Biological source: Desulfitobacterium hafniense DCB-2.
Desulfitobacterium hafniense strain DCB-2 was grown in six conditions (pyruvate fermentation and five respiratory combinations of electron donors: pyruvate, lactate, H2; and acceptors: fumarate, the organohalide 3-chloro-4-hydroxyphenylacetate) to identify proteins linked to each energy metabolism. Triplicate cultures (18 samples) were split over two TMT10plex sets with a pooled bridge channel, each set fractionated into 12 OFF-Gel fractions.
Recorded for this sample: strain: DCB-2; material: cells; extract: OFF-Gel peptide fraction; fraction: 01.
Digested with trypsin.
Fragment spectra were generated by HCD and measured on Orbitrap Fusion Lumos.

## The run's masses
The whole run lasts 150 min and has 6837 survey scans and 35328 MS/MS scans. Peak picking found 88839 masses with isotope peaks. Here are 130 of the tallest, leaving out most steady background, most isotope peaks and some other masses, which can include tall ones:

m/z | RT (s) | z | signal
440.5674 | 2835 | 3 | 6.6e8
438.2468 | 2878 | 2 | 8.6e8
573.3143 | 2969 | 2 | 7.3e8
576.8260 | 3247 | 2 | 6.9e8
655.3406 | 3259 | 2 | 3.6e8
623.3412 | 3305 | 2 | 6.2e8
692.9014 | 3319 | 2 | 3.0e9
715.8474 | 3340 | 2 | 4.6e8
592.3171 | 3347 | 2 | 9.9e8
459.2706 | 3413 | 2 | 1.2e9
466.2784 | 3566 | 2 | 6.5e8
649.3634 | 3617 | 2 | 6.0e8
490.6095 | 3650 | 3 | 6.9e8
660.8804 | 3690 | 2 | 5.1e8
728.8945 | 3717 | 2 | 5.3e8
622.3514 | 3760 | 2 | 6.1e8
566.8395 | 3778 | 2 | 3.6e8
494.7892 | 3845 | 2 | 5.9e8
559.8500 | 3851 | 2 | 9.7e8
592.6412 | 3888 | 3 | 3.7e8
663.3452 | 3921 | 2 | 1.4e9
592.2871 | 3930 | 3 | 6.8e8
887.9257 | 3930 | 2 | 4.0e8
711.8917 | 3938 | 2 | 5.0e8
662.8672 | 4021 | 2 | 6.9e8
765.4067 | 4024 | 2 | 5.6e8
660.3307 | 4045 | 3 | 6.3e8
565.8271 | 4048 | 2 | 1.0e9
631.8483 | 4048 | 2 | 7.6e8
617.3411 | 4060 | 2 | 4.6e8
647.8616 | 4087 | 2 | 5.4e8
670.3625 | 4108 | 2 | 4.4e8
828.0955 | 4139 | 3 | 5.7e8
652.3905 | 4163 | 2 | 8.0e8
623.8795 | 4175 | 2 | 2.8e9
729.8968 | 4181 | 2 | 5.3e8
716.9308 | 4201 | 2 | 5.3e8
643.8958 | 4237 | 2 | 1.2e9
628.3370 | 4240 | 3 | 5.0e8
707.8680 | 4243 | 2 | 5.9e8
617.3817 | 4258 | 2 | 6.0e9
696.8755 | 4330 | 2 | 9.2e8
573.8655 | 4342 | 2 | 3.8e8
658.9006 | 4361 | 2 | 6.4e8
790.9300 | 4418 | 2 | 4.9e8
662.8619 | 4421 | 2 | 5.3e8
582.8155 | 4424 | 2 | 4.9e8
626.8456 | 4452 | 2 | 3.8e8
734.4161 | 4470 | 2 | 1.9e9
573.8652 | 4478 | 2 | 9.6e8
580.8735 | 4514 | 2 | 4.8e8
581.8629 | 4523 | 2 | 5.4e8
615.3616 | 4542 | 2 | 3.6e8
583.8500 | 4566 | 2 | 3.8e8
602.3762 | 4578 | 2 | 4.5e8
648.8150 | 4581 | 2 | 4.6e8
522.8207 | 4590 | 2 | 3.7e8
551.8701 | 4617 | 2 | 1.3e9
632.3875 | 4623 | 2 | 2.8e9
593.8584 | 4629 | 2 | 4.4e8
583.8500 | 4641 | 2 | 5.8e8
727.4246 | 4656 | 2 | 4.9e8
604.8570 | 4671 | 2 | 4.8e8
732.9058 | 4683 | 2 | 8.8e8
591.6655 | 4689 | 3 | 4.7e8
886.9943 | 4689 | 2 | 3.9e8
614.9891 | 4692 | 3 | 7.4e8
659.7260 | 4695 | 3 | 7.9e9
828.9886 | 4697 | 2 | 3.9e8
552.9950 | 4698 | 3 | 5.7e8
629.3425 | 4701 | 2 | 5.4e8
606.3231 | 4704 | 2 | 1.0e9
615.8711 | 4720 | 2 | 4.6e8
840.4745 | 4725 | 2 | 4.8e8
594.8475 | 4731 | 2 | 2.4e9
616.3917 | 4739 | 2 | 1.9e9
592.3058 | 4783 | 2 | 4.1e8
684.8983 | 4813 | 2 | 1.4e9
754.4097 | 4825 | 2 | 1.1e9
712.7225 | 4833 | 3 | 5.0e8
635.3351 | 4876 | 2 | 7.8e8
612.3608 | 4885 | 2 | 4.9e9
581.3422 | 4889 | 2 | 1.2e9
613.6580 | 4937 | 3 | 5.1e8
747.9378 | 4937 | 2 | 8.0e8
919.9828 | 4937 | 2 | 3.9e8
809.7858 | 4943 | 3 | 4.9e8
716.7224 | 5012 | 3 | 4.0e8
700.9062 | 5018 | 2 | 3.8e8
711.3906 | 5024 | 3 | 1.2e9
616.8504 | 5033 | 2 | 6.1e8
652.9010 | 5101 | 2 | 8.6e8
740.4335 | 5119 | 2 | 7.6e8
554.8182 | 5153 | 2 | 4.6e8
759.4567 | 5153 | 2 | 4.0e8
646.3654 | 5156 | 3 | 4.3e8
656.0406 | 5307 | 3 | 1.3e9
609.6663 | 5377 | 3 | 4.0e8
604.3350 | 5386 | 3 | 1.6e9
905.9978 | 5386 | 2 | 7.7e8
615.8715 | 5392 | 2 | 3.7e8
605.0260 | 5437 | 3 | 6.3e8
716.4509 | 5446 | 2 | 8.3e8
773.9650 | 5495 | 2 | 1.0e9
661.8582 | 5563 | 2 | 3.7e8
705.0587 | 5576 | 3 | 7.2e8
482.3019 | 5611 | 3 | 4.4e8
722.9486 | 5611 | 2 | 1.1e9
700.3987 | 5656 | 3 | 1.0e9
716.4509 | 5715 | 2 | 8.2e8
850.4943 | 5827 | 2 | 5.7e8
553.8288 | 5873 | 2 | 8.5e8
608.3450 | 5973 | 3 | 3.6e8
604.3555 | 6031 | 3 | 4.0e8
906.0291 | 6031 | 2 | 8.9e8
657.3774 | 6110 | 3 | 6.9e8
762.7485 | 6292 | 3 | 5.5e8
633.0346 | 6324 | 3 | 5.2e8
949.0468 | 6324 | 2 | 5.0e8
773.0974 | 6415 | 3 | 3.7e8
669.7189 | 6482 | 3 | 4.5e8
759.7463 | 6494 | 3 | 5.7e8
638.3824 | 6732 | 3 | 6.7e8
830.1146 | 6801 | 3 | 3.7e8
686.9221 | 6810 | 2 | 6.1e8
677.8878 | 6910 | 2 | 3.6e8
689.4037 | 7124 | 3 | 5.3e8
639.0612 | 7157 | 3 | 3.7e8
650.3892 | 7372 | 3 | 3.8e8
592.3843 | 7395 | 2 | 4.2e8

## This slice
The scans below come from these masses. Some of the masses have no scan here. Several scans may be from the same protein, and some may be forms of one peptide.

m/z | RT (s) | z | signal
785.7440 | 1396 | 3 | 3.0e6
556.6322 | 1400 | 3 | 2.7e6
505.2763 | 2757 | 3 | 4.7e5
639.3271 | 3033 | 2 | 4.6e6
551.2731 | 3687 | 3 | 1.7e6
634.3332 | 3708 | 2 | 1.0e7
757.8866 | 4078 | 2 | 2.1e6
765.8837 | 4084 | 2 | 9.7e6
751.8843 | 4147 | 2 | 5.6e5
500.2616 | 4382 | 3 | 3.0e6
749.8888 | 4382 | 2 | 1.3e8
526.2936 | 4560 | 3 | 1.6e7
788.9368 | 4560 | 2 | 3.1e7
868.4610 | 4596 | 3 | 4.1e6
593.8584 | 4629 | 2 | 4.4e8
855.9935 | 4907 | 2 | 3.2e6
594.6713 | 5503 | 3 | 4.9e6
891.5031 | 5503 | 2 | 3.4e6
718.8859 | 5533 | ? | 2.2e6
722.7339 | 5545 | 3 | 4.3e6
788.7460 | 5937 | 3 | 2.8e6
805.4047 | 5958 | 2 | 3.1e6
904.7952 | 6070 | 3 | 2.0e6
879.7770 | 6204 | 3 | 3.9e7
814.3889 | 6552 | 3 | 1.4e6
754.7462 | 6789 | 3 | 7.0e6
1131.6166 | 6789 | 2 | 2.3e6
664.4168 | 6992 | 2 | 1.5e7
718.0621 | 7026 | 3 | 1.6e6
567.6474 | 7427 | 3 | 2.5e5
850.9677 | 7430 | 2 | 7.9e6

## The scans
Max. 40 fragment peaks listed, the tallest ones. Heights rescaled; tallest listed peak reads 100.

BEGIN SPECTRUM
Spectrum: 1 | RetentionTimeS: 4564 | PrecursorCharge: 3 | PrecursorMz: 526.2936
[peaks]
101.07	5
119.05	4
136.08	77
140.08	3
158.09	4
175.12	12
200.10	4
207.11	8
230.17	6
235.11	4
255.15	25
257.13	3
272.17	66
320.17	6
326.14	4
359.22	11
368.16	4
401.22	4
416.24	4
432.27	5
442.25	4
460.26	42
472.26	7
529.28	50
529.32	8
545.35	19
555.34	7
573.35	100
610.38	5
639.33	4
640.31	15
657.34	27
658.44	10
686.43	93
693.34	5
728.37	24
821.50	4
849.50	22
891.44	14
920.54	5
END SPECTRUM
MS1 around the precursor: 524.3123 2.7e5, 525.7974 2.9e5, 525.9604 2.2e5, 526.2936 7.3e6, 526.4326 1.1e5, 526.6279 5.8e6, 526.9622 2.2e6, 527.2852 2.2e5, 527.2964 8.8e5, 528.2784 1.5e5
Peak identities: 573.35 b3, 686.43 b4, 136.08 Imm-Y, 272.17 y2, 529.28 y5, 460.26 b2, 657.34 y6, 255.15 y2-NH3, 728.37 y7, 849.50 b5, 545.35 a3, 640.31 y6-NH3, 891.44 y8, 175.12 y1, 359.22 b1, 658.44 a4, 207.11 YA-CO internal, 555.34 b3-H2O, 472.26 y4, 320.17 y6-H2O^2, 230.17 cleaved tag, 432.27 a2, 101.07 Imm-Q, 920.54 b6, 639.33 y6-H2O, 200.10 AQ internal, 158.09 y1-NH3, 235.11 YA internal, 821.50 a5, 401.22 y3, 442.25 b2-H2O, 257.13 AQG internal
Proposed sequence: [+229.1629]-ETLIYAQGAEPR
Probability correct: 0.99
Competing matches: -

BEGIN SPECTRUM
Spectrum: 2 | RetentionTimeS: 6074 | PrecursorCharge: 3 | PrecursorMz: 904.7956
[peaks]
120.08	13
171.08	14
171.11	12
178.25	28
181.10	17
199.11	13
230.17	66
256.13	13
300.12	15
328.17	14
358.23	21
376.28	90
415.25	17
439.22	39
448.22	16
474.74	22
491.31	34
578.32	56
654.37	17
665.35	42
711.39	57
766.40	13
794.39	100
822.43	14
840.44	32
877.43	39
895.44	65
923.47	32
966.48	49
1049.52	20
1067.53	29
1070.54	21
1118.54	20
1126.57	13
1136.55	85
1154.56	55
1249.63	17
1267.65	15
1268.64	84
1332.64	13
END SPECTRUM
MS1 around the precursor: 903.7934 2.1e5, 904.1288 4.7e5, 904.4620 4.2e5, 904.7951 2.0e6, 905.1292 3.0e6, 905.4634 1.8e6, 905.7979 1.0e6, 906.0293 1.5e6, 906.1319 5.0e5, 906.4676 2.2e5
Peak identities: 794.39 b5, 376.28 y1, 1136.55 b9-H2O, 230.17 cleaved tag, 895.44 b6, 711.39 y4, 578.32 b3, 1154.56 b9, 966.48 b7, 665.35 b4, 877.43 b6-H2O, 491.31 y2, 840.44 y5, 1067.53 b8, 358.23 b1, 1118.54 y7, 1049.52 b8-H2O, 1249.63 b10-H2O, 415.25 b2, 654.37 y3, 1267.65 b10, 822.43 y5-H2O, 1332.64 y9, 766.40 a5, 120.08 Imm-F, 1126.57 a9
Proposed sequence: [+229.1629]-QGYSETATSILP[+15.9949]TFMEGYDK[+229.1629]
Probability correct: 0.50
Competing matches: [+229.1629]-QGYSETATSILPTFM[+15.9949]EGYDK[+229.1629] (prob. 0.45)

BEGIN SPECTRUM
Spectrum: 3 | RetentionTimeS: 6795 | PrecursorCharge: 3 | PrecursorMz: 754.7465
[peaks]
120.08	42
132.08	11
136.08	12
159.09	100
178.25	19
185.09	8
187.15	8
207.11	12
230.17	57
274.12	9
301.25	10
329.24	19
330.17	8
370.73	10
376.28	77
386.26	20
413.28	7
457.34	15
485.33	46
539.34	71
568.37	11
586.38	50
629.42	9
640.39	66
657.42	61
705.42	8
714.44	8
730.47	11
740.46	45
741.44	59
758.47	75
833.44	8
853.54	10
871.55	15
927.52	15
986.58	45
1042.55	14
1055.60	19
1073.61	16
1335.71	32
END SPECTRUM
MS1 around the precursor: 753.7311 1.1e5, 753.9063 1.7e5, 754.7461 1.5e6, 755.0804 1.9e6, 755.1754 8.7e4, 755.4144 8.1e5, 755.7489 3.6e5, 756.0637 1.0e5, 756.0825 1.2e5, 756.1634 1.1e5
Peak identities: 159.09 Imm-W, 376.28 y1, 758.47 b6, 539.34 y2, 640.39 y3, 657.42 b5, 741.44 y4, 230.17 cleaved tag, 586.38 b4, 485.33 b3, 740.46 b6-H2O, 986.58 b8, 120.08 Imm-F, 1335.71 b11, 386.26 b2, 1055.60 b9-H2O, 329.24 b1, 1073.61 b9, 457.34 a3, 871.55 b7, 927.52 y5, 1042.55 y6, 136.08 Imm-Y, 568.37 b4-H2O, 730.47 a6, 301.25 a1, 853.54 b7-H2O, 629.42 a5, 330.17 TID internal
Proposed sequence: [+229.1629]-VGVTATIDSFDWTTYK[+229.1629]
Probability correct: 0.99
Competing matches: -

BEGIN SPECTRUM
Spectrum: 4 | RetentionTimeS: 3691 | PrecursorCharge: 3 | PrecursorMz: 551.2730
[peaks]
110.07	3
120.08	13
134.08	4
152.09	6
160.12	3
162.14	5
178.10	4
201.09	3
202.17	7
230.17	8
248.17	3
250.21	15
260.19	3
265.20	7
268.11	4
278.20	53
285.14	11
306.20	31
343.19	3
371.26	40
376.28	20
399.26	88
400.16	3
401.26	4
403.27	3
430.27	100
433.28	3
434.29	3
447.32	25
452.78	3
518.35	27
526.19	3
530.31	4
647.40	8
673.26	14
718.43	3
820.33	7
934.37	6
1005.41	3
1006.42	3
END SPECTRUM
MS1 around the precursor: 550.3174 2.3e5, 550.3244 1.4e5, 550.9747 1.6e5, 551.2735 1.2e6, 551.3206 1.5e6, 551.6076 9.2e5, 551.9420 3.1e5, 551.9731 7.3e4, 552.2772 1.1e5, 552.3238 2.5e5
Peak identities: 518.35 y3, 447.32 y2, 376.28 y1, 673.26 b6, 120.08 Imm-F, 285.14 b2, 647.40 y4, 230.17 cleaved tag, 820.33 b7, 934.37 b8, 110.07 Imm-H, 718.43 y5, 1006.42 b9+i, 400.16 b3, 1005.41 b9
Proposed sequence: FHDGTDFNAEAAK[+229.1629]
Probability correct: 0.99
Competing matches: -

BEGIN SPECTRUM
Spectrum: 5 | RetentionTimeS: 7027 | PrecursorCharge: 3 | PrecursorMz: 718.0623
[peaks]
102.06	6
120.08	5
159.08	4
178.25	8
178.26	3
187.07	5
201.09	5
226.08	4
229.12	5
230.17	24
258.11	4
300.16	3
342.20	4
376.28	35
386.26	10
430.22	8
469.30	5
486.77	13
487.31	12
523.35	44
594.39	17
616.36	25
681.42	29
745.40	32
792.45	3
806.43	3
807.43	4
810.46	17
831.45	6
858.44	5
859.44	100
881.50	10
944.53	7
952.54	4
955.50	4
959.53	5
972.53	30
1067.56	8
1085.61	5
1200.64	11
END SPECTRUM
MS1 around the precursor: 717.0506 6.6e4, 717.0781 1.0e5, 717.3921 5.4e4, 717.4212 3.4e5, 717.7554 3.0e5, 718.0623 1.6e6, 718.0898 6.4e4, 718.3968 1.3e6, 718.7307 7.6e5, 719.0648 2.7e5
Peak identities: 859.44 b6, 523.35 y2, 376.28 y1, 745.40 b5, 972.53 b7, 681.42 y4, 616.36 b4, 230.17 cleaved tag, 594.39 y3, 810.46 y5, 487.31 b3, 1200.64 b9, 881.50 y6, 386.26 b2, 1067.56 y8, 944.53 a7, 831.45 a6, 102.06 Imm-E, 120.08 Imm-F, 1085.61 b8, 229.12 LD internal, 187.07 DA internal, 469.30 b3-H2O, 201.09 AE internal, 952.54 y7, 342.20 LLD internal, 955.50 b7-NH3, 159.08 SA internal, 258.11 DAA internal, 792.45 y5-H2O, 300.16 LDA internal
Proposed sequence: [+229.1629]-GVTEENLLDAAESAFK[+229.1629]
Probability correct: 0.99
Competing matches: -

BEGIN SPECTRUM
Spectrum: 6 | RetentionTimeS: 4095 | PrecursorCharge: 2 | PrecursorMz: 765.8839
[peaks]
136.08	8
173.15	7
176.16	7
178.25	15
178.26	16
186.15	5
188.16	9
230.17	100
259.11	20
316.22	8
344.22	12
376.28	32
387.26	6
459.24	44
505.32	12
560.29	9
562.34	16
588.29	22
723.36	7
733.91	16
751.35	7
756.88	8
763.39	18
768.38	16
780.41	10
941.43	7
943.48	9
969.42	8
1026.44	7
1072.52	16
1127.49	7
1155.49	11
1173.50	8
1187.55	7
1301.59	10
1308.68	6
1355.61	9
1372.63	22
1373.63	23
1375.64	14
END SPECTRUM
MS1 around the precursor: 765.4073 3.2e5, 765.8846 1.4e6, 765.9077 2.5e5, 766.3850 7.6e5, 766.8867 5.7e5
Peak identities: 230.17 cleaved tag, 459.24 b2, 376.28 y1, 588.29 b3, 763.39 y4-NH3, 562.34 y3, 1072.52 y6, 344.22 b1, 505.32 y2, 1155.49 b7, 780.41 y4, 560.29 a3, 943.48 y5, 136.08 Imm-Y, 756.88 prec-H2O^2, 969.42 b5, 316.22 a1, 751.35 b4, 1127.49 a7, 723.36 a4, 1026.44 b6, 1187.55 y7, 941.43 a5
Proposed sequence: [+229.1629]-NDEYW[+31.9898]GEK[+229.1629]
Probability correct: 0.90
Competing matches: -

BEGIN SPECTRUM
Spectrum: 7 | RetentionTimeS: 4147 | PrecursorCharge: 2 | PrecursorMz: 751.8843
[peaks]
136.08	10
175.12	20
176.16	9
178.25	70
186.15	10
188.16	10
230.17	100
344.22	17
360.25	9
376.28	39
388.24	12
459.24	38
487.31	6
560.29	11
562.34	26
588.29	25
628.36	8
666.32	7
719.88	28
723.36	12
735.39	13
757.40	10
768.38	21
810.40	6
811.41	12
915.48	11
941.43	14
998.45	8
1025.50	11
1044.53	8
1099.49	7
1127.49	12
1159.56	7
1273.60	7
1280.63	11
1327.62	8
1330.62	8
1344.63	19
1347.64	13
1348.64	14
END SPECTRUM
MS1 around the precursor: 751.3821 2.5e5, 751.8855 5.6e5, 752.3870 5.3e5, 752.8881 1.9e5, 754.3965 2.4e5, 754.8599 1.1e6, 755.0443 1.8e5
Relative to scan 6, the neutral mass is about 28.00 Da lighter. The peaks in common include scan 6's b1, b2, b3, y1 and y3. Moved by the same mass: that scan's b5 to 941.43, b6 to 998.45, b7 to 1127.49, y5 to 915.48, y6 to 1044.53.
Peak identities: 230.17 cleaved tag, 376.28 y1, 459.24 b2, 562.34 y3, 588.29 b3, 344.22 b1, 941.43 b5, 735.39 y4-NH3, 1127.49 b7, 560.29 a3, 915.48 y5, 136.08 Imm-Y, 998.45 b6, 1044.53 y6, 1099.49 a7, 1159.56 y7, 487.31 y2-H2O
Proposed sequence: [+229.1629]-NDEYW[+3.9949]GEK[+229.1629]
Probability correct: 0.90
Competing matches: -

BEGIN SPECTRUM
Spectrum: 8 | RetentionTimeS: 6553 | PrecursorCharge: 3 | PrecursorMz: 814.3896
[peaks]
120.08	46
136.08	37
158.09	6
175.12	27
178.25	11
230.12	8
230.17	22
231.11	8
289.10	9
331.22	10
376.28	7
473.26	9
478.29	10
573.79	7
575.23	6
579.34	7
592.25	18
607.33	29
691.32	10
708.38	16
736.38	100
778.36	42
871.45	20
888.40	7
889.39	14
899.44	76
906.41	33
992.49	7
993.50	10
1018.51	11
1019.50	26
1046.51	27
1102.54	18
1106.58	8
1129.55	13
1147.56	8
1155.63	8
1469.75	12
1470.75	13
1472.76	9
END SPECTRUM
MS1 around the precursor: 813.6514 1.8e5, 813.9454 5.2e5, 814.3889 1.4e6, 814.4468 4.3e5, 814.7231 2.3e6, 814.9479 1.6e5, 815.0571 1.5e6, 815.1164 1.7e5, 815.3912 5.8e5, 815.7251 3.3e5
Peak identities: 736.38 b4, 899.44 b5, 120.08 Imm-F, 778.36 y6, 136.08 Imm-Y, 906.41 y7, 607.33 b3, 175.12 y1, 1046.51 b6, 1019.50 y8, 230.17 cleaved tag, 871.45 a5, 1102.54 y9-CH4SO, 592.25 y4, 708.38 a4, 889.39 y7-NH3, 1129.55 b7-H2O, 1018.51 a6, 331.22 b1, 691.32 y5, 478.29 b2, 289.10 C[+57.0215]Q internal, 230.12 TQ internal, 1147.56 b7, 888.40 y7-H2O, 579.34 a3, 575.23 y4-NH3, 158.09 y1-NH3
Proposed sequence: [+229.1629]-TFEEYFTQM[+15.9949]LQSVC[+57.0215]QER
Probability correct: 0.99
Competing matches: -

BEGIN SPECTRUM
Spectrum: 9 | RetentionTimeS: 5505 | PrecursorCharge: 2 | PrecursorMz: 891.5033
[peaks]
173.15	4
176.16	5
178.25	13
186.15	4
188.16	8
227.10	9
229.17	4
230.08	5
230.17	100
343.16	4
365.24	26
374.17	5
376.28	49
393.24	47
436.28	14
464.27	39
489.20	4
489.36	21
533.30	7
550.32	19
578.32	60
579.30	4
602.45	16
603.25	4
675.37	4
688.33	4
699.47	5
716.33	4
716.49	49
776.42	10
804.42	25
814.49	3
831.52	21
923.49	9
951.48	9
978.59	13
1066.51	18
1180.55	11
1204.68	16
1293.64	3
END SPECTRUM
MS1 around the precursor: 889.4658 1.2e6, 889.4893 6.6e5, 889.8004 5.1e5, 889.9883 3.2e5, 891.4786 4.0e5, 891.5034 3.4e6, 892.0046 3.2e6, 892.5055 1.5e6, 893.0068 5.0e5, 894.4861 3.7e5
Peak identities: 230.17 cleaved tag, 578.32 b3, 376.28 y1, 716.49 y4, 393.24 b1, 464.27 b2, 365.24 a1, 804.42 b5, 831.52 y5, 489.36 y2, 550.32 a3, 1066.51 b7, 602.45 y3, 1204.68 y8, 436.28 a2, 978.59 y6, 1180.55 b8, 776.42 a5, 923.49 a6, 951.48 b6, 227.10 PE internal, 230.08 N[+0.9840]N internal, 699.47 y4-NH3, 374.17 PEF internal, 343.16 N[+0.9840]NL internal, 675.37 b4, 489.20 PEFN[+0.9840] internal, 603.25 PEFN[+0.9840]N internal, 716.33 PEFN[+0.9840]NL internal, 814.49 y5-NH3, 1293.64 b9
Proposed sequence: [+229.1629]-YANPEFN[+0.9840]NLIK[+229.1629]
Probability correct: 0.99
Competing matches: -

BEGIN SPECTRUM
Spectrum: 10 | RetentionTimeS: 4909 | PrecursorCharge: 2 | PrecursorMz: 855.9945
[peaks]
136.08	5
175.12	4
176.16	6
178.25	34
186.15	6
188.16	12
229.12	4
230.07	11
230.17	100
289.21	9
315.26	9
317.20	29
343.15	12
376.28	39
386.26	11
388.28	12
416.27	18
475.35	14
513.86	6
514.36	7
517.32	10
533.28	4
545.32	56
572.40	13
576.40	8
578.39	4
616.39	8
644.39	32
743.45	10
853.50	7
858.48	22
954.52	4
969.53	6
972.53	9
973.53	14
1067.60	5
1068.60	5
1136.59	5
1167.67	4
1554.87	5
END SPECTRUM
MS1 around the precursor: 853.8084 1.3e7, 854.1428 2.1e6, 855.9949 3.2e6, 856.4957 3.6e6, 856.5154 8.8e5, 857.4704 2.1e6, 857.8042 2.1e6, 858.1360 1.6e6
Peak identities: 230.17 cleaved tag, 545.32 b3, 376.28 y1, 644.39 b4, 317.20 b1, 858.48 b6, 416.27 b2, 475.35 y2, 388.28 a2, 517.32 a3, 743.45 b5, 289.21 a1, 972.53 b7, 616.39 a4, 576.40 y3, 853.50 y5, 1068.60 y7+i, 136.08 Imm-Y, 1067.60 y7, 229.12 VE internal, 954.52 b7-H2O
Proposed sequence: [+229.1629]-SVEVVDNYTVK[+229.1629]
Probability correct: 0.99
Competing matches: -

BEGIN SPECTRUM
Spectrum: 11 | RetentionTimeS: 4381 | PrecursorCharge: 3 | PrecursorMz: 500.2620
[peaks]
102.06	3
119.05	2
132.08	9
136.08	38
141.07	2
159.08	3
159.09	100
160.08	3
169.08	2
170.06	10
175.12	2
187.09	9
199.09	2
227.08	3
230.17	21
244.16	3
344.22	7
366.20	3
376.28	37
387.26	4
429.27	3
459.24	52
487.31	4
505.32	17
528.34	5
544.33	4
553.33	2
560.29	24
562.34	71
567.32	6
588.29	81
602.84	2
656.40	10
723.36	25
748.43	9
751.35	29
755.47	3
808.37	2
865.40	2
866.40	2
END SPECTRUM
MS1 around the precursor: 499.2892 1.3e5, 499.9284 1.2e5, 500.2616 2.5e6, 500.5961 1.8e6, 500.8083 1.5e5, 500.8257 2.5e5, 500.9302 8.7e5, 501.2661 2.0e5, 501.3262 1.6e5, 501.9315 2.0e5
Compared with scan 7, the neutral mass is about 3.99 Da lighter. Recurring here: scan 7's b1, b2, b3, y1 and y3.
Peak identities: 159.09 Imm-W, 588.29 b3, 562.34 y3, 459.24 b2, 136.08 Imm-Y, 376.28 y1, 751.35 b4, 723.36 a4, 560.29 a3, 230.17 cleaved tag, 505.32 y2, 748.43 y4, 344.22 b1, 487.31 y2-H2O, 544.33 y3-H2O, 102.06 Imm-E, 366.20 y4-NH3^2, 244.16 y2-H2O^2
Proposed sequence: [+229.1629]-NDEYWGEK[+229.1629]
Probability correct: 0.99
Competing matches: -

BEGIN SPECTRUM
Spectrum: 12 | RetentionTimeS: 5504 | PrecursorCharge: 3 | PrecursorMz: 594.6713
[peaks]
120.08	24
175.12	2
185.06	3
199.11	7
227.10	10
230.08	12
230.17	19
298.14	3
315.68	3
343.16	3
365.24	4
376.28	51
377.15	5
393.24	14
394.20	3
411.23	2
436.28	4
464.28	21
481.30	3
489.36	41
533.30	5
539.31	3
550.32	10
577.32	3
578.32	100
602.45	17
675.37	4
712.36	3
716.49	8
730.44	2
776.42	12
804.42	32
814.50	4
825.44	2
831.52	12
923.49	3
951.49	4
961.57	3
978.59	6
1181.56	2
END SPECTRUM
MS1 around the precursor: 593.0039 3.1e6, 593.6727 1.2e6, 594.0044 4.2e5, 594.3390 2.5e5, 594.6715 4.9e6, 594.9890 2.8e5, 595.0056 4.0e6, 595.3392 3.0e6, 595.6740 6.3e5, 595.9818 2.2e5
The same neutral mass as scan 9, in a different charge state and at about the same time. The peaks in common include that scan's b5, b6, y1, y2, y3, y4, y5 and y6.
Peak identities: 578.32 b3, 376.28 y1, 489.36 y2, 804.42 b5, 120.08 Imm-F, 464.28 b2, 230.17 cleaved tag, 602.45 y3, 393.24 b1, 831.52 y5, 776.42 a5, 230.08 N[+0.9840]N internal, 550.32 a3, 227.10 PE internal, 716.49 y4, 199.11 PE-CO internal, 978.59 y6, 377.15 FN[+0.9840]N internal, 365.24 a1, 814.50 y5-NH3, 951.49 b6, 675.37 b4, 436.28 a2, 343.16 N[+0.9840]NL internal, 923.49 a6, 961.57 y6-NH3
Proposed sequence: [+229.1629]-YANPEFN[+0.9840]NLIK[+229.1629]
Probability correct: 0.90
Competing matches: [+229.1629]-YANPEFNN[+0.9840]LIK[+229.1629] (prob. 0.10)

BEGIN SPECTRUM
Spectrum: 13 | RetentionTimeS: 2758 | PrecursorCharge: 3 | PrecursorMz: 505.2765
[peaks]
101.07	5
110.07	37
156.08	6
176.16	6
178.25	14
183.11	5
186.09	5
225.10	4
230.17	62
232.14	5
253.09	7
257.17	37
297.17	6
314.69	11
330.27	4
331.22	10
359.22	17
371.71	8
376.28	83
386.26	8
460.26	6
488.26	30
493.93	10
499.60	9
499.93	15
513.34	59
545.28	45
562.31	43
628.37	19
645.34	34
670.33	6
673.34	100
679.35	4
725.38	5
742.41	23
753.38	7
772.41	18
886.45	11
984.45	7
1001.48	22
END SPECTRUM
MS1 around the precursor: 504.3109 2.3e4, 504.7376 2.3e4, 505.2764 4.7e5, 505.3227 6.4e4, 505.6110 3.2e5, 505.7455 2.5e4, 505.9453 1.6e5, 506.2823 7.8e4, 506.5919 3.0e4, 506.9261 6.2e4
Peak identities: 673.34 b4, 376.28 y1, 230.17 cleaved tag, 513.34 y2, 545.28 b3, 110.07 Imm-H, 257.17 y2^2, 645.34 a4, 488.26 b2, 742.41 y4, 1001.48 b7, 628.37 y3, 772.41 b5, 359.22 b1, 499.93 prec-NH3^3+i, 886.45 b6, 314.69 y3^2, 331.22 a1, 499.60 prec-NH3^3, 371.71 y4^2, 984.45 b7-NH3, 253.09 DH internal, 460.26 a2, 725.38 y4-NH3, 101.07 Imm-Q, 186.09 GQ internal, 225.10 DH-CO internal
Proposed sequence: [+229.1629]-EEGQVNDHK[+229.1629]
Probability correct: 0.99
Competing matches: -

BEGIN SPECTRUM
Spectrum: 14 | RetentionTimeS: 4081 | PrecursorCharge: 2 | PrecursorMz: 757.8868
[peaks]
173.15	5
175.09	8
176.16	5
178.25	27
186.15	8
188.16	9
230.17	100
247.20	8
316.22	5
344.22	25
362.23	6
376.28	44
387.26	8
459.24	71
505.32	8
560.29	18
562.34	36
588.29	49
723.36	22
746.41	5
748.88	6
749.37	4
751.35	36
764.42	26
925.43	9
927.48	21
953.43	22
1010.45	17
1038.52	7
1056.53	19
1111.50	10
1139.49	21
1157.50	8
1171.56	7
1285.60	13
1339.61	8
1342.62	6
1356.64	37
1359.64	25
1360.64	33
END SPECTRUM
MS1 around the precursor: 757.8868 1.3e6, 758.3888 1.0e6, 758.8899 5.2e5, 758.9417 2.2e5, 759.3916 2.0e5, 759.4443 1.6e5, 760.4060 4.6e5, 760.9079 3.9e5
Compared with scan 11, this peptide measures about 15.99 Da heavier. The peaks in common include scan 11's b1, b2, b3, b4, y1, y2 and y3. Moved by the same mass: that scan's y4 to 764.42.
Peak identities: 230.17 cleaved tag, 459.24 b2, 588.29 b3, 376.28 y1, 751.35 b4, 562.34 y3, 764.42 y4, 344.22 b1, 953.43 b5, 723.36 a4, 927.48 y5, 1139.49 b7, 1056.53 y6, 560.29 a3, 1010.45 b6, 1111.50 a7, 925.43 a5, 505.32 y2, 1171.56 y7, 1038.52 y6-H2O, 748.88 prec-H2O^2, 316.22 a1, 746.41 y4-H2O, 749.37 prec-NH3^2
Proposed sequence: [+229.1629]-NDEYW[+15.9949]GEK[+229.1629]
Probability correct: 0.90
Competing matches: -

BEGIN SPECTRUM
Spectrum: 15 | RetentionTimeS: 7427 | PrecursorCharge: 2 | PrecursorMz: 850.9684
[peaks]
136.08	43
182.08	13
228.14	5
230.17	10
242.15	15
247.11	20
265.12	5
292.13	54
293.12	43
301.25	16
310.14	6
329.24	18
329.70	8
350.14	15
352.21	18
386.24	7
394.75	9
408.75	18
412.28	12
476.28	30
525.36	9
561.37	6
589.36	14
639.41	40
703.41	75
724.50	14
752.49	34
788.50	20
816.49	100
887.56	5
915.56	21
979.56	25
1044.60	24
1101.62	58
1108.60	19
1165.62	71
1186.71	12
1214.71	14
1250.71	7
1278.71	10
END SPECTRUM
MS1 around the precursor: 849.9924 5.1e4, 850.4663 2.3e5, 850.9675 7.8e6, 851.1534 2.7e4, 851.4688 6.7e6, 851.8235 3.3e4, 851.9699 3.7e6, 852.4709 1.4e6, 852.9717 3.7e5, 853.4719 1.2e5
Peak identities: 816.49 b5, 703.41 b4, 1165.62 b8, 1101.62 b8-CH4SO, 292.13 y2-H2O, 136.08 Imm-Y, 293.12 y2-NH3, 639.41 b4-CH4SO, 752.49 b5-CH4SO, 476.28 b2, 979.56 b6, 1044.60 b7-CH4SO, 915.56 b6-CH4SO, 788.50 a5, 1108.60 b7, 329.24 b1, 301.25 a1, 350.14 YEG internal, 242.15 LQ internal, 589.36 b3, 1214.71 b9-CH4SO, 182.08 y1, 412.28 b2-CH4SO, 1278.71 b9, 230.17 cleaved tag, 525.36 b3-CH4SO, 1250.71 a9, 561.37 a3, 310.14 y2, 228.14 IN internal
Proposed sequence: [+229.1629]-VM[+15.9949]INIYEGLLQY
Probability correct: 0.99
Competing matches: -

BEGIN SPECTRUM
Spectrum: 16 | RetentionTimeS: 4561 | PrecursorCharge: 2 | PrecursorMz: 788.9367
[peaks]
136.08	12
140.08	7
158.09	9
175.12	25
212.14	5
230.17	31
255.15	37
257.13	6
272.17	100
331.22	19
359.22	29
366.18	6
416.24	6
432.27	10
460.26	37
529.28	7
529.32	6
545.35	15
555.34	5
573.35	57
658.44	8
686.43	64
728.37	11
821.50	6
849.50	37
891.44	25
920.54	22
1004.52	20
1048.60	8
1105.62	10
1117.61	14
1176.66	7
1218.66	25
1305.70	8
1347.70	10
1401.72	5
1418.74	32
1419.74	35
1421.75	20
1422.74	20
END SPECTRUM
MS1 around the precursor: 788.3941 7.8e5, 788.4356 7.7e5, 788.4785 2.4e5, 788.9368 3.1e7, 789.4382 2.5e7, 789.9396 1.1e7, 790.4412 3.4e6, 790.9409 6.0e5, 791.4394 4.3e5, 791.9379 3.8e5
Same neutral mass as scan 1, in a different charge state and at about the same time. The peaks in common include that scan's b4, b5, b6, y1, y2, y5, y7 and y8.
Peak identities: 272.17 y2, 686.43 b4, 573.35 b3, 849.50 b5, 460.26 b2, 255.15 y2-NH3, 230.17 cleaved tag, 359.22 b1, 1218.66 y11, 891.44 y8, 175.12 y1, 920.54 b6, 1004.52 y9, 331.22 a1, 545.35 a3, 1117.61 y10, 136.08 Imm-Y, 728.37 y7, 1105.62 b8, 432.27 a2, 158.09 y1-NH3, 658.44 a4, 1048.60 b7, 1305.70 b10, 1176.66 b9, 529.28 y5, 257.13 AQG internal, 821.50 a5, 555.34 b3-H2O
Proposed sequence: [+229.1629]-ETLIYAQGAEPR
Probability correct: 0.99
Competing matches: -

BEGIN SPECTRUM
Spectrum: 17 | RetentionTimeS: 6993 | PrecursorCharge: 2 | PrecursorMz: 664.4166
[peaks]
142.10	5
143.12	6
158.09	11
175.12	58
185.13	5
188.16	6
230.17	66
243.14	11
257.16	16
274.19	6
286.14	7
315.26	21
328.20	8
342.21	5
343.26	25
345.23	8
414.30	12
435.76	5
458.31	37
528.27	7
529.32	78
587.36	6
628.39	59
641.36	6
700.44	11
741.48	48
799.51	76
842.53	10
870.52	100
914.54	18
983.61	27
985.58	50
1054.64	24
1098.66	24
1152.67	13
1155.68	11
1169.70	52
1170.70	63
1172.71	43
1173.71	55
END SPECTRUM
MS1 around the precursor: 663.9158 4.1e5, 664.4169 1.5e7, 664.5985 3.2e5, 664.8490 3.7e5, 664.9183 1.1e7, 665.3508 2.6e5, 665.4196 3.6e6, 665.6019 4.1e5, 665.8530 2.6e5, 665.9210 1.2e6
Peak identities: 870.52 b6, 529.32 b3, 799.51 y7, 230.17 cleaved tag, 628.39 b4, 175.12 y1, 985.58 y9, 741.48 b5, 458.31 y4, 983.61 b7, 343.26 b1, 1054.64 b8, 315.26 a1, 914.54 y8, 257.16 y2-NH3, 414.30 b2, 158.09 y1-NH3, 700.44 y6, 243.14 LE internal, 842.53 a6, 328.20 y3-NH3, 345.23 y3, 286.14 ADV internal, 274.19 y2, 587.36 y5, 185.13 LA internal, 342.21 VLE internal
Proposed sequence: [+229.1629]-LADVLELAVR
Probability correct: 0.99
Competing matches: -

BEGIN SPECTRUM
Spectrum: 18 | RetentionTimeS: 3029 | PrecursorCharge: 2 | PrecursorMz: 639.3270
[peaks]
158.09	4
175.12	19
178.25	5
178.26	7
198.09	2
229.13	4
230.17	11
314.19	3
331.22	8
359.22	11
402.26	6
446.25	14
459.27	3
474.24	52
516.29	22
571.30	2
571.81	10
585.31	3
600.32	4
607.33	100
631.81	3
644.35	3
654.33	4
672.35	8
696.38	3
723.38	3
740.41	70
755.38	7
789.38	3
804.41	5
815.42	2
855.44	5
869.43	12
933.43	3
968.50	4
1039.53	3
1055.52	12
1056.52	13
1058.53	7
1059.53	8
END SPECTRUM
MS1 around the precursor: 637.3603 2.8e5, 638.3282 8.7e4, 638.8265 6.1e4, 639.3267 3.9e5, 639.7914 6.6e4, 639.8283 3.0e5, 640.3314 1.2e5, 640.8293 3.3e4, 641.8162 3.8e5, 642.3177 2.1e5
Peak identities: 607.33 prec-CH4SO^2, 740.41 y7-CH4SO, 474.24 b2, 175.12 y1, 446.25 a2, 869.43 b6-CH4SO, 359.22 b1, 230.17 cleaved tag, 331.22 a1, 672.35 b4, 755.38 b5-CH4SO, 804.41 y7, 855.44 y8-CH4SO, 654.33 b4-H2O, 968.50 b7-CH4SO, 158.09 y1-NH3, 229.13 y2-NH3, 459.27 y4, 644.35 a4, 933.43 b6, 1039.53 b8-CH4SO, 571.30 b3
Proposed sequence: [+229.1629]-EDPTM[+15.9949]NVAR
Probability correct: 0.99
Competing matches: -

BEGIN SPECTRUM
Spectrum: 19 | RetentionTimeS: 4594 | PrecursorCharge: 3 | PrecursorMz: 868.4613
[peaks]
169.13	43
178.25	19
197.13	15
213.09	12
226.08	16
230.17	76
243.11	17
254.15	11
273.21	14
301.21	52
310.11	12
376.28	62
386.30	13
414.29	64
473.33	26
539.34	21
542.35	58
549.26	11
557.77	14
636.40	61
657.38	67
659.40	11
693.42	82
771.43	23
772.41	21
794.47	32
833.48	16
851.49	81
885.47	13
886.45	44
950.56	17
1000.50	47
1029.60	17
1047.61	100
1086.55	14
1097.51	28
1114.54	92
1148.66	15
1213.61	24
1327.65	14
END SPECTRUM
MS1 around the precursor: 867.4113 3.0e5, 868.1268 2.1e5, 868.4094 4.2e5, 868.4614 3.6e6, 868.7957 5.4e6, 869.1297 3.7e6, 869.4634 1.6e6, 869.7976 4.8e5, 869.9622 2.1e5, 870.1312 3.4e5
Peak identities: 1047.61 y8, 1114.54 b8, 693.42 y4, 851.49 y6, 230.17 cleaved tag, 657.38 b4, 414.29 b2, 376.28 y1, 636.40 y3, 542.35 b3, 301.21 b1, 1000.50 b7, 886.45 b6, 169.13 PV-CO internal, 794.47 y5, 1097.51 b8-NH3, 1213.61 b9, 771.43 b5, 539.34 y2, 243.11 NQ internal, 1029.60 y8-H2O, 950.56 y7, 833.48 y6-H2O, 197.13 PV internal, 1148.66 y9, 273.21 a1, 1086.55 y18-H2O^2, 1327.65 b10, 386.30 a2, 254.15 PVG internal
Proposed sequence: [+229.1629]-ALQDNN[+0.9840]NNVNQTPVGTGPYK[+229.1629]
Probability correct: 0.55
Competing matches: [+229.1629]-ALQDNNN[+0.9840]NVNQTPVGTGPYK[+229.1629] (prob. 0.25); [+229.1629]-ALQDN[+0.9840]NNNVNQTPVGTGPYK[+229.1629] (prob. 0.20)

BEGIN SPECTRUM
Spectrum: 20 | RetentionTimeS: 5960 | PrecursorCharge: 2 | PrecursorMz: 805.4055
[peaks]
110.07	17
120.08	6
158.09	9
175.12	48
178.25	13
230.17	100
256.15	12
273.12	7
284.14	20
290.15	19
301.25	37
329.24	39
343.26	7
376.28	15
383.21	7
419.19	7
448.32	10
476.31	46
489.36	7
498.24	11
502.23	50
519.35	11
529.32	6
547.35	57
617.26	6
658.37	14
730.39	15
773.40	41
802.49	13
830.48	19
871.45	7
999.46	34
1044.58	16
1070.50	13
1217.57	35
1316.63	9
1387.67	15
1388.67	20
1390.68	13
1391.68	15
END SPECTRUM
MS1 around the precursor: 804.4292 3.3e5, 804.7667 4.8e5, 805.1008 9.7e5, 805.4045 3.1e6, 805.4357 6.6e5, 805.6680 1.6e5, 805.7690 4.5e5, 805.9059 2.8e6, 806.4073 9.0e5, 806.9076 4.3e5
Peak identities: 230.17 cleaved tag, 547.35 b3, 502.23 y4-CH4SO, 175.12 y1, 476.31 b2, 773.40 prec-CH4SO^2, 329.24 b1, 301.25 a1, 1217.57 y10-CH4SO, 999.46 y8-CH4SO, 290.15 y2, 830.48 b5, 1044.58 b7, 1070.50 y9-CH4SO, 802.49 a5, 519.35 a3, 498.24 PWVD internal, 448.32 a2, 158.09 y1-NH3, 383.21 PWV internal, 273.12 y2-NH3, 419.19 y3, 120.08 Imm-F, 617.26 y5-CH4SO
Proposed sequence: [+229.1629]-VFAPWVDM[+15.9949]EDR
Probability correct: 0.99
Competing matches: -

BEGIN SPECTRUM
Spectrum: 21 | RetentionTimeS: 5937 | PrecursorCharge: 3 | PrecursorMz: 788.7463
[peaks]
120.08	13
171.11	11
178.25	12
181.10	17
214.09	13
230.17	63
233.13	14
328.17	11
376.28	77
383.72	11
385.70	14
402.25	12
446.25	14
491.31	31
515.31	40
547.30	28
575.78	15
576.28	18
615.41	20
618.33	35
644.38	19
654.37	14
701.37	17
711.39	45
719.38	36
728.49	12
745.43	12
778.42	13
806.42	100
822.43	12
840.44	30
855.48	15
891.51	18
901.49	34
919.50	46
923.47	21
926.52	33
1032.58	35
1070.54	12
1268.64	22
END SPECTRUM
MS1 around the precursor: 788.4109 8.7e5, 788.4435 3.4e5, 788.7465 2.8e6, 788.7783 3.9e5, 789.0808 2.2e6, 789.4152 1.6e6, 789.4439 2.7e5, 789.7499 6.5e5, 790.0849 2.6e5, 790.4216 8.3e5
Peak identities: 806.42 b6, 376.28 y1, 230.17 cleaved tag, 919.50 b7, 711.39 y4, 719.38 b5, 1032.58 b8, 618.33 b4, 901.49 b7-H2O, 491.31 y2, 840.44 y5, 547.30 b3, 1268.64 y9-CH4SO, 923.47 y6-CH4SO, 891.51 a7, 701.37 b5-H2O, 446.25 b2, 654.37 y3, 120.08 Imm-F, 778.42 a6, 1070.54 y7-CH4SO, 822.43 y5-H2O
Proposed sequence: [+229.1629]-SETATSILPTFM[+15.9949]EGYDK[+229.1629]
Probability correct: 0.85
Competing matches: [+229.1629]-SETATSILP[+15.9949]TFMEGYDK[+229.1629] (prob. 0.15)

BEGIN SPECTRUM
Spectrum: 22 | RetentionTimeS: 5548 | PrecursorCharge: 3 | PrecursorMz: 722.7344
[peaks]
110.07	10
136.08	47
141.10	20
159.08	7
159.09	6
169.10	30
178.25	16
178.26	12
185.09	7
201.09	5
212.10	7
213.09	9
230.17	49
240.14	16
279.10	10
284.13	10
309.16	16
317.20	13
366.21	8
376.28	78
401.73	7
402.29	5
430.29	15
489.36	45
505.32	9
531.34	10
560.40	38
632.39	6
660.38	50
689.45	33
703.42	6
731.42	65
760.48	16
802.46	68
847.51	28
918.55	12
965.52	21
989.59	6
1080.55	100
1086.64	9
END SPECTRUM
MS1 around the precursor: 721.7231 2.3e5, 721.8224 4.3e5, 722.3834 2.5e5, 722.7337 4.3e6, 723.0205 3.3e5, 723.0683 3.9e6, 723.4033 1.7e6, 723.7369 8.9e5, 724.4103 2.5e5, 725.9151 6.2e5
Peak identities: 1080.55 b8, 376.28 y1, 802.46 b6, 731.42 b5, 660.38 b4, 230.17 cleaved tag, 136.08 Imm-Y, 489.36 y2, 560.40 y3, 689.45 y4, 169.10 PA internal, 847.51 y6, 965.52 b7, 141.10 PA-CO internal, 760.48 y5, 240.14 PAA internal, 430.29 b2, 317.20 b1, 918.55 y7, 531.34 b3, 279.10 YD internal, 284.13 DPA internal, 213.09 DP internal, 1086.64 y9, 185.09 DP-CO internal, 159.08 AS internal, 989.59 y8, 703.42 a5, 632.39 a4, 201.09 Q[+0.9840]A internal, 402.29 a2
Proposed sequence: [+229.1629]-SITQ[+0.9840]AAYDPAASAEALK[+229.1629]
Probability correct: 0.99
Competing matches: -

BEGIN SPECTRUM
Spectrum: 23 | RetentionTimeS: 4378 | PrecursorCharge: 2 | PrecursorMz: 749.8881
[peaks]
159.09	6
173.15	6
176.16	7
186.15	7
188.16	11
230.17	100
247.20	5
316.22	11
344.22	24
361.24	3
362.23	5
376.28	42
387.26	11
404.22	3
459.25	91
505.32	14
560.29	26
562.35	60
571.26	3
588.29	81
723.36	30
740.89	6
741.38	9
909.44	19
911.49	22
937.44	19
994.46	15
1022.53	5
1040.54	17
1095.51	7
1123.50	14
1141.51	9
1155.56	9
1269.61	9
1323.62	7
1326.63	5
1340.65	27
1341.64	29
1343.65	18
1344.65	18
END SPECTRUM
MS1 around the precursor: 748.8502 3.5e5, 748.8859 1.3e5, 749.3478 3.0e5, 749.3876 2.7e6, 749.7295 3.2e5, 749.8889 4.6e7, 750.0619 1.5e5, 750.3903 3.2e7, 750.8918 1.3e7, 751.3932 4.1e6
The same neutral mass as scan 11, in a different charge state and at about the same time. Shared peaks include that scan's b1, b2, b3, y1, y2 and y3.
Peak identities: 230.17 cleaved tag, 459.25 b2, 588.29 b3, 562.35 y3, 376.28 y1, 560.29 a3, 344.22 b1, 911.49 y5, 909.44 a5, 937.44 b5, 1040.54 y6, 994.46 b6, 1123.50 b7, 505.32 y2, 316.22 a1, 741.38 prec-NH3^2, 1155.56 y7, 1095.51 a7, 159.09 Imm-W, 740.89 prec-H2O^2, 1022.53 y6-H2O, 571.26 b3-NH3
Proposed sequence: [+229.1629]-NDEYWGEK[+229.1629]
Probability correct: 0.99
Competing matches: -

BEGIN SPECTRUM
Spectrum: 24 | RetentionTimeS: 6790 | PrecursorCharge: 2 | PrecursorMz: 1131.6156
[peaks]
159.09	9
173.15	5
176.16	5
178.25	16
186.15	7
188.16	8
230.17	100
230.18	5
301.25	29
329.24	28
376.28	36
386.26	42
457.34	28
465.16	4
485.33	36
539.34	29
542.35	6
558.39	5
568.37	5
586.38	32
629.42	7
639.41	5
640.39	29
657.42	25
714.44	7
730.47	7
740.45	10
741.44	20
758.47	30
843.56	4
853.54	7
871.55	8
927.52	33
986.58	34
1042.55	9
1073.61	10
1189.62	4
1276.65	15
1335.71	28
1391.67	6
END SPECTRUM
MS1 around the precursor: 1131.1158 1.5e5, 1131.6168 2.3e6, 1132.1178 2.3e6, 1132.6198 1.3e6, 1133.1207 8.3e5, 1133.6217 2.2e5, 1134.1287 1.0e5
Same neutral mass as scan 3, at another charge and at about the same time. Shared peaks include that scan's b9, b11, y1, y2, y3, y4, y5 and y6.
Peak identities: 230.17 cleaved tag, 386.26 b2, 485.33 b3, 376.28 y1, 986.58 b8, 927.52 y5, 586.38 b4, 758.47 b6, 301.25 a1, 539.34 y2, 640.39 y3, 1335.71 b11, 329.24 b1, 457.34 a3, 657.42 b5, 741.44 y4, 1276.65 y8, 740.45 b6-H2O, 1073.61 b9, 1042.55 y6, 159.09 Imm-W, 871.55 b7, 730.47 a6, 629.42 a5, 853.54 b7-H2O, 1391.67 y9, 558.39 a4, 639.41 b5-H2O, 568.37 b4-H2O, 1189.62 y7, 843.56 a7, 465.16 DSFD internal
Proposed sequence: [+229.1629]-VGVTATIDSFDWTTYK[+229.1629]
Probability correct: 0.99
Competing matches: -

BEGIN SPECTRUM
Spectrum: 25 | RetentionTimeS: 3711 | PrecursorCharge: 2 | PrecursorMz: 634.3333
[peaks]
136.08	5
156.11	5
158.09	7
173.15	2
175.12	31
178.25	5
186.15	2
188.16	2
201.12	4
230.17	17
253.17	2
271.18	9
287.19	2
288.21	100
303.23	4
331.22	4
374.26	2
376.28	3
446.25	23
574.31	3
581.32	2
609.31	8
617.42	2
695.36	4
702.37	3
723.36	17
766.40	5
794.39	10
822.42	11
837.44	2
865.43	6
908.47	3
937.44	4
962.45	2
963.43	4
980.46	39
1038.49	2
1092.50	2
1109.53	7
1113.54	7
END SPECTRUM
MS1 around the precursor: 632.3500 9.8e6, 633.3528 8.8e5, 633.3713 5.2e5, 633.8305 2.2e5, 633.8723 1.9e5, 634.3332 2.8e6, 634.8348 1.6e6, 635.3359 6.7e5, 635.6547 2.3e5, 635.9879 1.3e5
Peak identities: 288.21 y2, 980.46 b7, 175.12 y1, 446.25 b2, 723.36 b4, 230.17 cleaved tag, 822.42 y7, 794.39 b5, 271.18 y2-NH3, 609.31 b3, 158.09 y1-NH3, 865.43 b6, 766.40 a5, 136.08 Imm-Y, 331.22 b1, 963.43 b7-NH3, 695.36 a4, 303.23 a1, 937.44 y8, 581.32 a3, 837.44 a6, 962.45 b7-H2O
Proposed sequence: [+229.1629]-TDYNAADIR
Probability correct: 0.99
Competing matches: -

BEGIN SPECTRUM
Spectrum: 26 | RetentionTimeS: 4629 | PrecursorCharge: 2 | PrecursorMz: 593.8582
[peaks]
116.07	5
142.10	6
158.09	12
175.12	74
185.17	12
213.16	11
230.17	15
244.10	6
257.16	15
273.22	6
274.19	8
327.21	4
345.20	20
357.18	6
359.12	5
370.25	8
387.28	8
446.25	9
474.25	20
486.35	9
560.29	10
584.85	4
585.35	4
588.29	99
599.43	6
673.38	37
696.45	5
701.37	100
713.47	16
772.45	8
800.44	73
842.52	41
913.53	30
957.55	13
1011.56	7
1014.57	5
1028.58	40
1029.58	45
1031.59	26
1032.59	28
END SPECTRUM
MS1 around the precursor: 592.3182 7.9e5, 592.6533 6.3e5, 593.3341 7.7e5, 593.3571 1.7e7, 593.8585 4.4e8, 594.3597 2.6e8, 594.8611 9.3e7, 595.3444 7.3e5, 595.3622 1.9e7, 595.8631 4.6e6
Peak identities: 701.37 b4, 588.29 b3, 175.12 y1, 800.44 b5, 842.52 y7, 673.38 a4, 913.53 b6, 345.20 b1, 474.25 b2, 713.47 y6, 257.16 y2-NH3, 230.17 cleaved tag, 185.17 IV-CO internal, 158.09 y1-NH3, 213.16 IV internal, 560.29 a3, 446.25 a2, 486.35 y4, 274.19 y2, 387.28 y3, 370.25 y3-NH3, 772.45 a5, 599.43 y5, 357.18 ENI internal, 244.10 EN internal, 696.45 y6-NH3, 327.21 NIV internal, 584.85 prec-H2O^2, 585.35 prec-NH3^2
Proposed sequence: [+229.1629]-DENIVLVR
Probability correct: 0.99
Competing matches: -

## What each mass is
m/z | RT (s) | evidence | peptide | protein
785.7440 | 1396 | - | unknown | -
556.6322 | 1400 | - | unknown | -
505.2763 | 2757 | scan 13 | [+229.1629]-EEGQVNDHK[+229.1629] | DnaA N-terminal domain-containing protein (B8FRB2)
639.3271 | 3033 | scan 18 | [+229.1629]-EDPTM[+15.9949]NVAR | 4-phytase (B8G1Z7)
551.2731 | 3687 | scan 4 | FHDGTDFNAEAAK[+229.1629] | 4-phytase (B8G1Z7)
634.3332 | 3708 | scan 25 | [+229.1629]-TDYNAADIR | Radical SAM domain protein (B8FUS6)
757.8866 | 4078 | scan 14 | [+229.1629]-NDEYW[+15.9949]GEK[+229.1629] | 4-phytase (B8G1Z7)
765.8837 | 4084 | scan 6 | [+229.1629]-NDEYW[+31.9898]GEK[+229.1629] | 4-phytase (B8G1Z7)
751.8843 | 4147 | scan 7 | [+229.1629]-NDEYW[+3.9949]GEK[+229.1629] | 4-phytase (B8G1Z7)
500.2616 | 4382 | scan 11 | [+229.1629]-NDEYWGEK[+229.1629] | 4-phytase (B8G1Z7)
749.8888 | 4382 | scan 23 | [+229.1629]-NDEYWGEK[+229.1629] | 4-phytase (B8G1Z7)
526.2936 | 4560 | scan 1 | [+229.1629]-ETLIYAQGAEPR | 4-phytase (B8G1Z7)
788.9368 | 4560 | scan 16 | [+229.1629]-ETLIYAQGAEPR | 4-phytase (B8G1Z7)
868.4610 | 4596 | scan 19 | [+229.1629]-ALQDNN[+0.9840]NNVNQTPVGTGPYK[+229.1629] (site uncertain) | 4-phytase (B8G1Z7)
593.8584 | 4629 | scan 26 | [+229.1629]-DENIVLVR | 4-phytase (B8G1Z7)
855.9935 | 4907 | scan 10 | [+229.1629]-SVEVVDNYTVK[+229.1629] | 4-phytase (B8G1Z7)
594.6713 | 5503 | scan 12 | [+229.1629]-YANPEFN[+0.9840]NLIK[+229.1629] (site uncertain) | 4-phytase (B8G1Z7)
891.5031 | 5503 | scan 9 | [+229.1629]-YANPEFN[+0.9840]NLIK[+229.1629] | 4-phytase (B8G1Z7)
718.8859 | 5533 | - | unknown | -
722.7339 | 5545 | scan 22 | [+229.1629]-SITQ[+0.9840]AAYDPAASAEALK[+229.1629] | 4-phytase (B8G1Z7)
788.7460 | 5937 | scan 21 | [+229.1629]-SETATSILPTFM[+15.9949]EGYDK[+229.1629] (site uncertain) | 4-phytase (B8G1Z7)
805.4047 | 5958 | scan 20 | [+229.1629]-VFAPWVDM[+15.9949]EDR | Radical SAM domain protein (B8FUS6)
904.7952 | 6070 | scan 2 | [+229.1629]-QGYSETATSILP[+15.9949]TFMEGYDK[+229.1629] (site uncertain) | 4-phytase (B8G1Z7)
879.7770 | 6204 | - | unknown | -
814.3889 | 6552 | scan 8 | [+229.1629]-TFEEYFTQM[+15.9949]LQSVC[+57.0215]QER | DnaA N-terminal domain-containing protein (B8FRB2)
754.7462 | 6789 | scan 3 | [+229.1629]-VGVTATIDSFDWTTYK[+229.1629] | 4-phytase (B8G1Z7)
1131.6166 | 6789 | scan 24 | [+229.1629]-VGVTATIDSFDWTTYK[+229.1629] | 4-phytase (B8G1Z7)
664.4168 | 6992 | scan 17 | [+229.1629]-LADVLELAVR | Radical SAM domain protein (B8FUS6)
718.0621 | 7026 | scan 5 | [+229.1629]-GVTEENLLDAAESAFK[+229.1629] | Radical SAM domain protein (B8FUS6)
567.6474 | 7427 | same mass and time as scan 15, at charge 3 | [+229.1629]-VM[+15.9949]INIYEGLLQY | 4-phytase (B8G1Z7)
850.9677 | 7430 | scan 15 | [+229.1629]-VM[+15.9949]INIYEGLLQY | 4-phytase (B8G1Z7)

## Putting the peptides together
- Scans 1, 2, 3, 4, 6, 7, 9, 10, 11, 12, 14, 15, 16, 18, 19, 21, 22, 23, 24 and 26: 13 peptides of 4-phytase (Dhaf_0453, B8G1Z7). These scans cover residues 45-56, 71-82, 116-128, 155-165, 192-211, 218-233, 324-360, 397-412 and 444-463 of its 526 residues.
- Scans 5, 17, 20 and 25: 4 peptides of Radical SAM domain protein (Dhaf_4341, B8FUS6). These scans cover residues 2-10, 80-90, 389-404 and 515-524 of its 618 residues.
- Scans 8 and 13: 2 peptides of DnaA N-terminal domain-containing protein (Dhaf_1987, B8FRB2). These scans cover residues 88-96 and 126-142 of its 146 residues.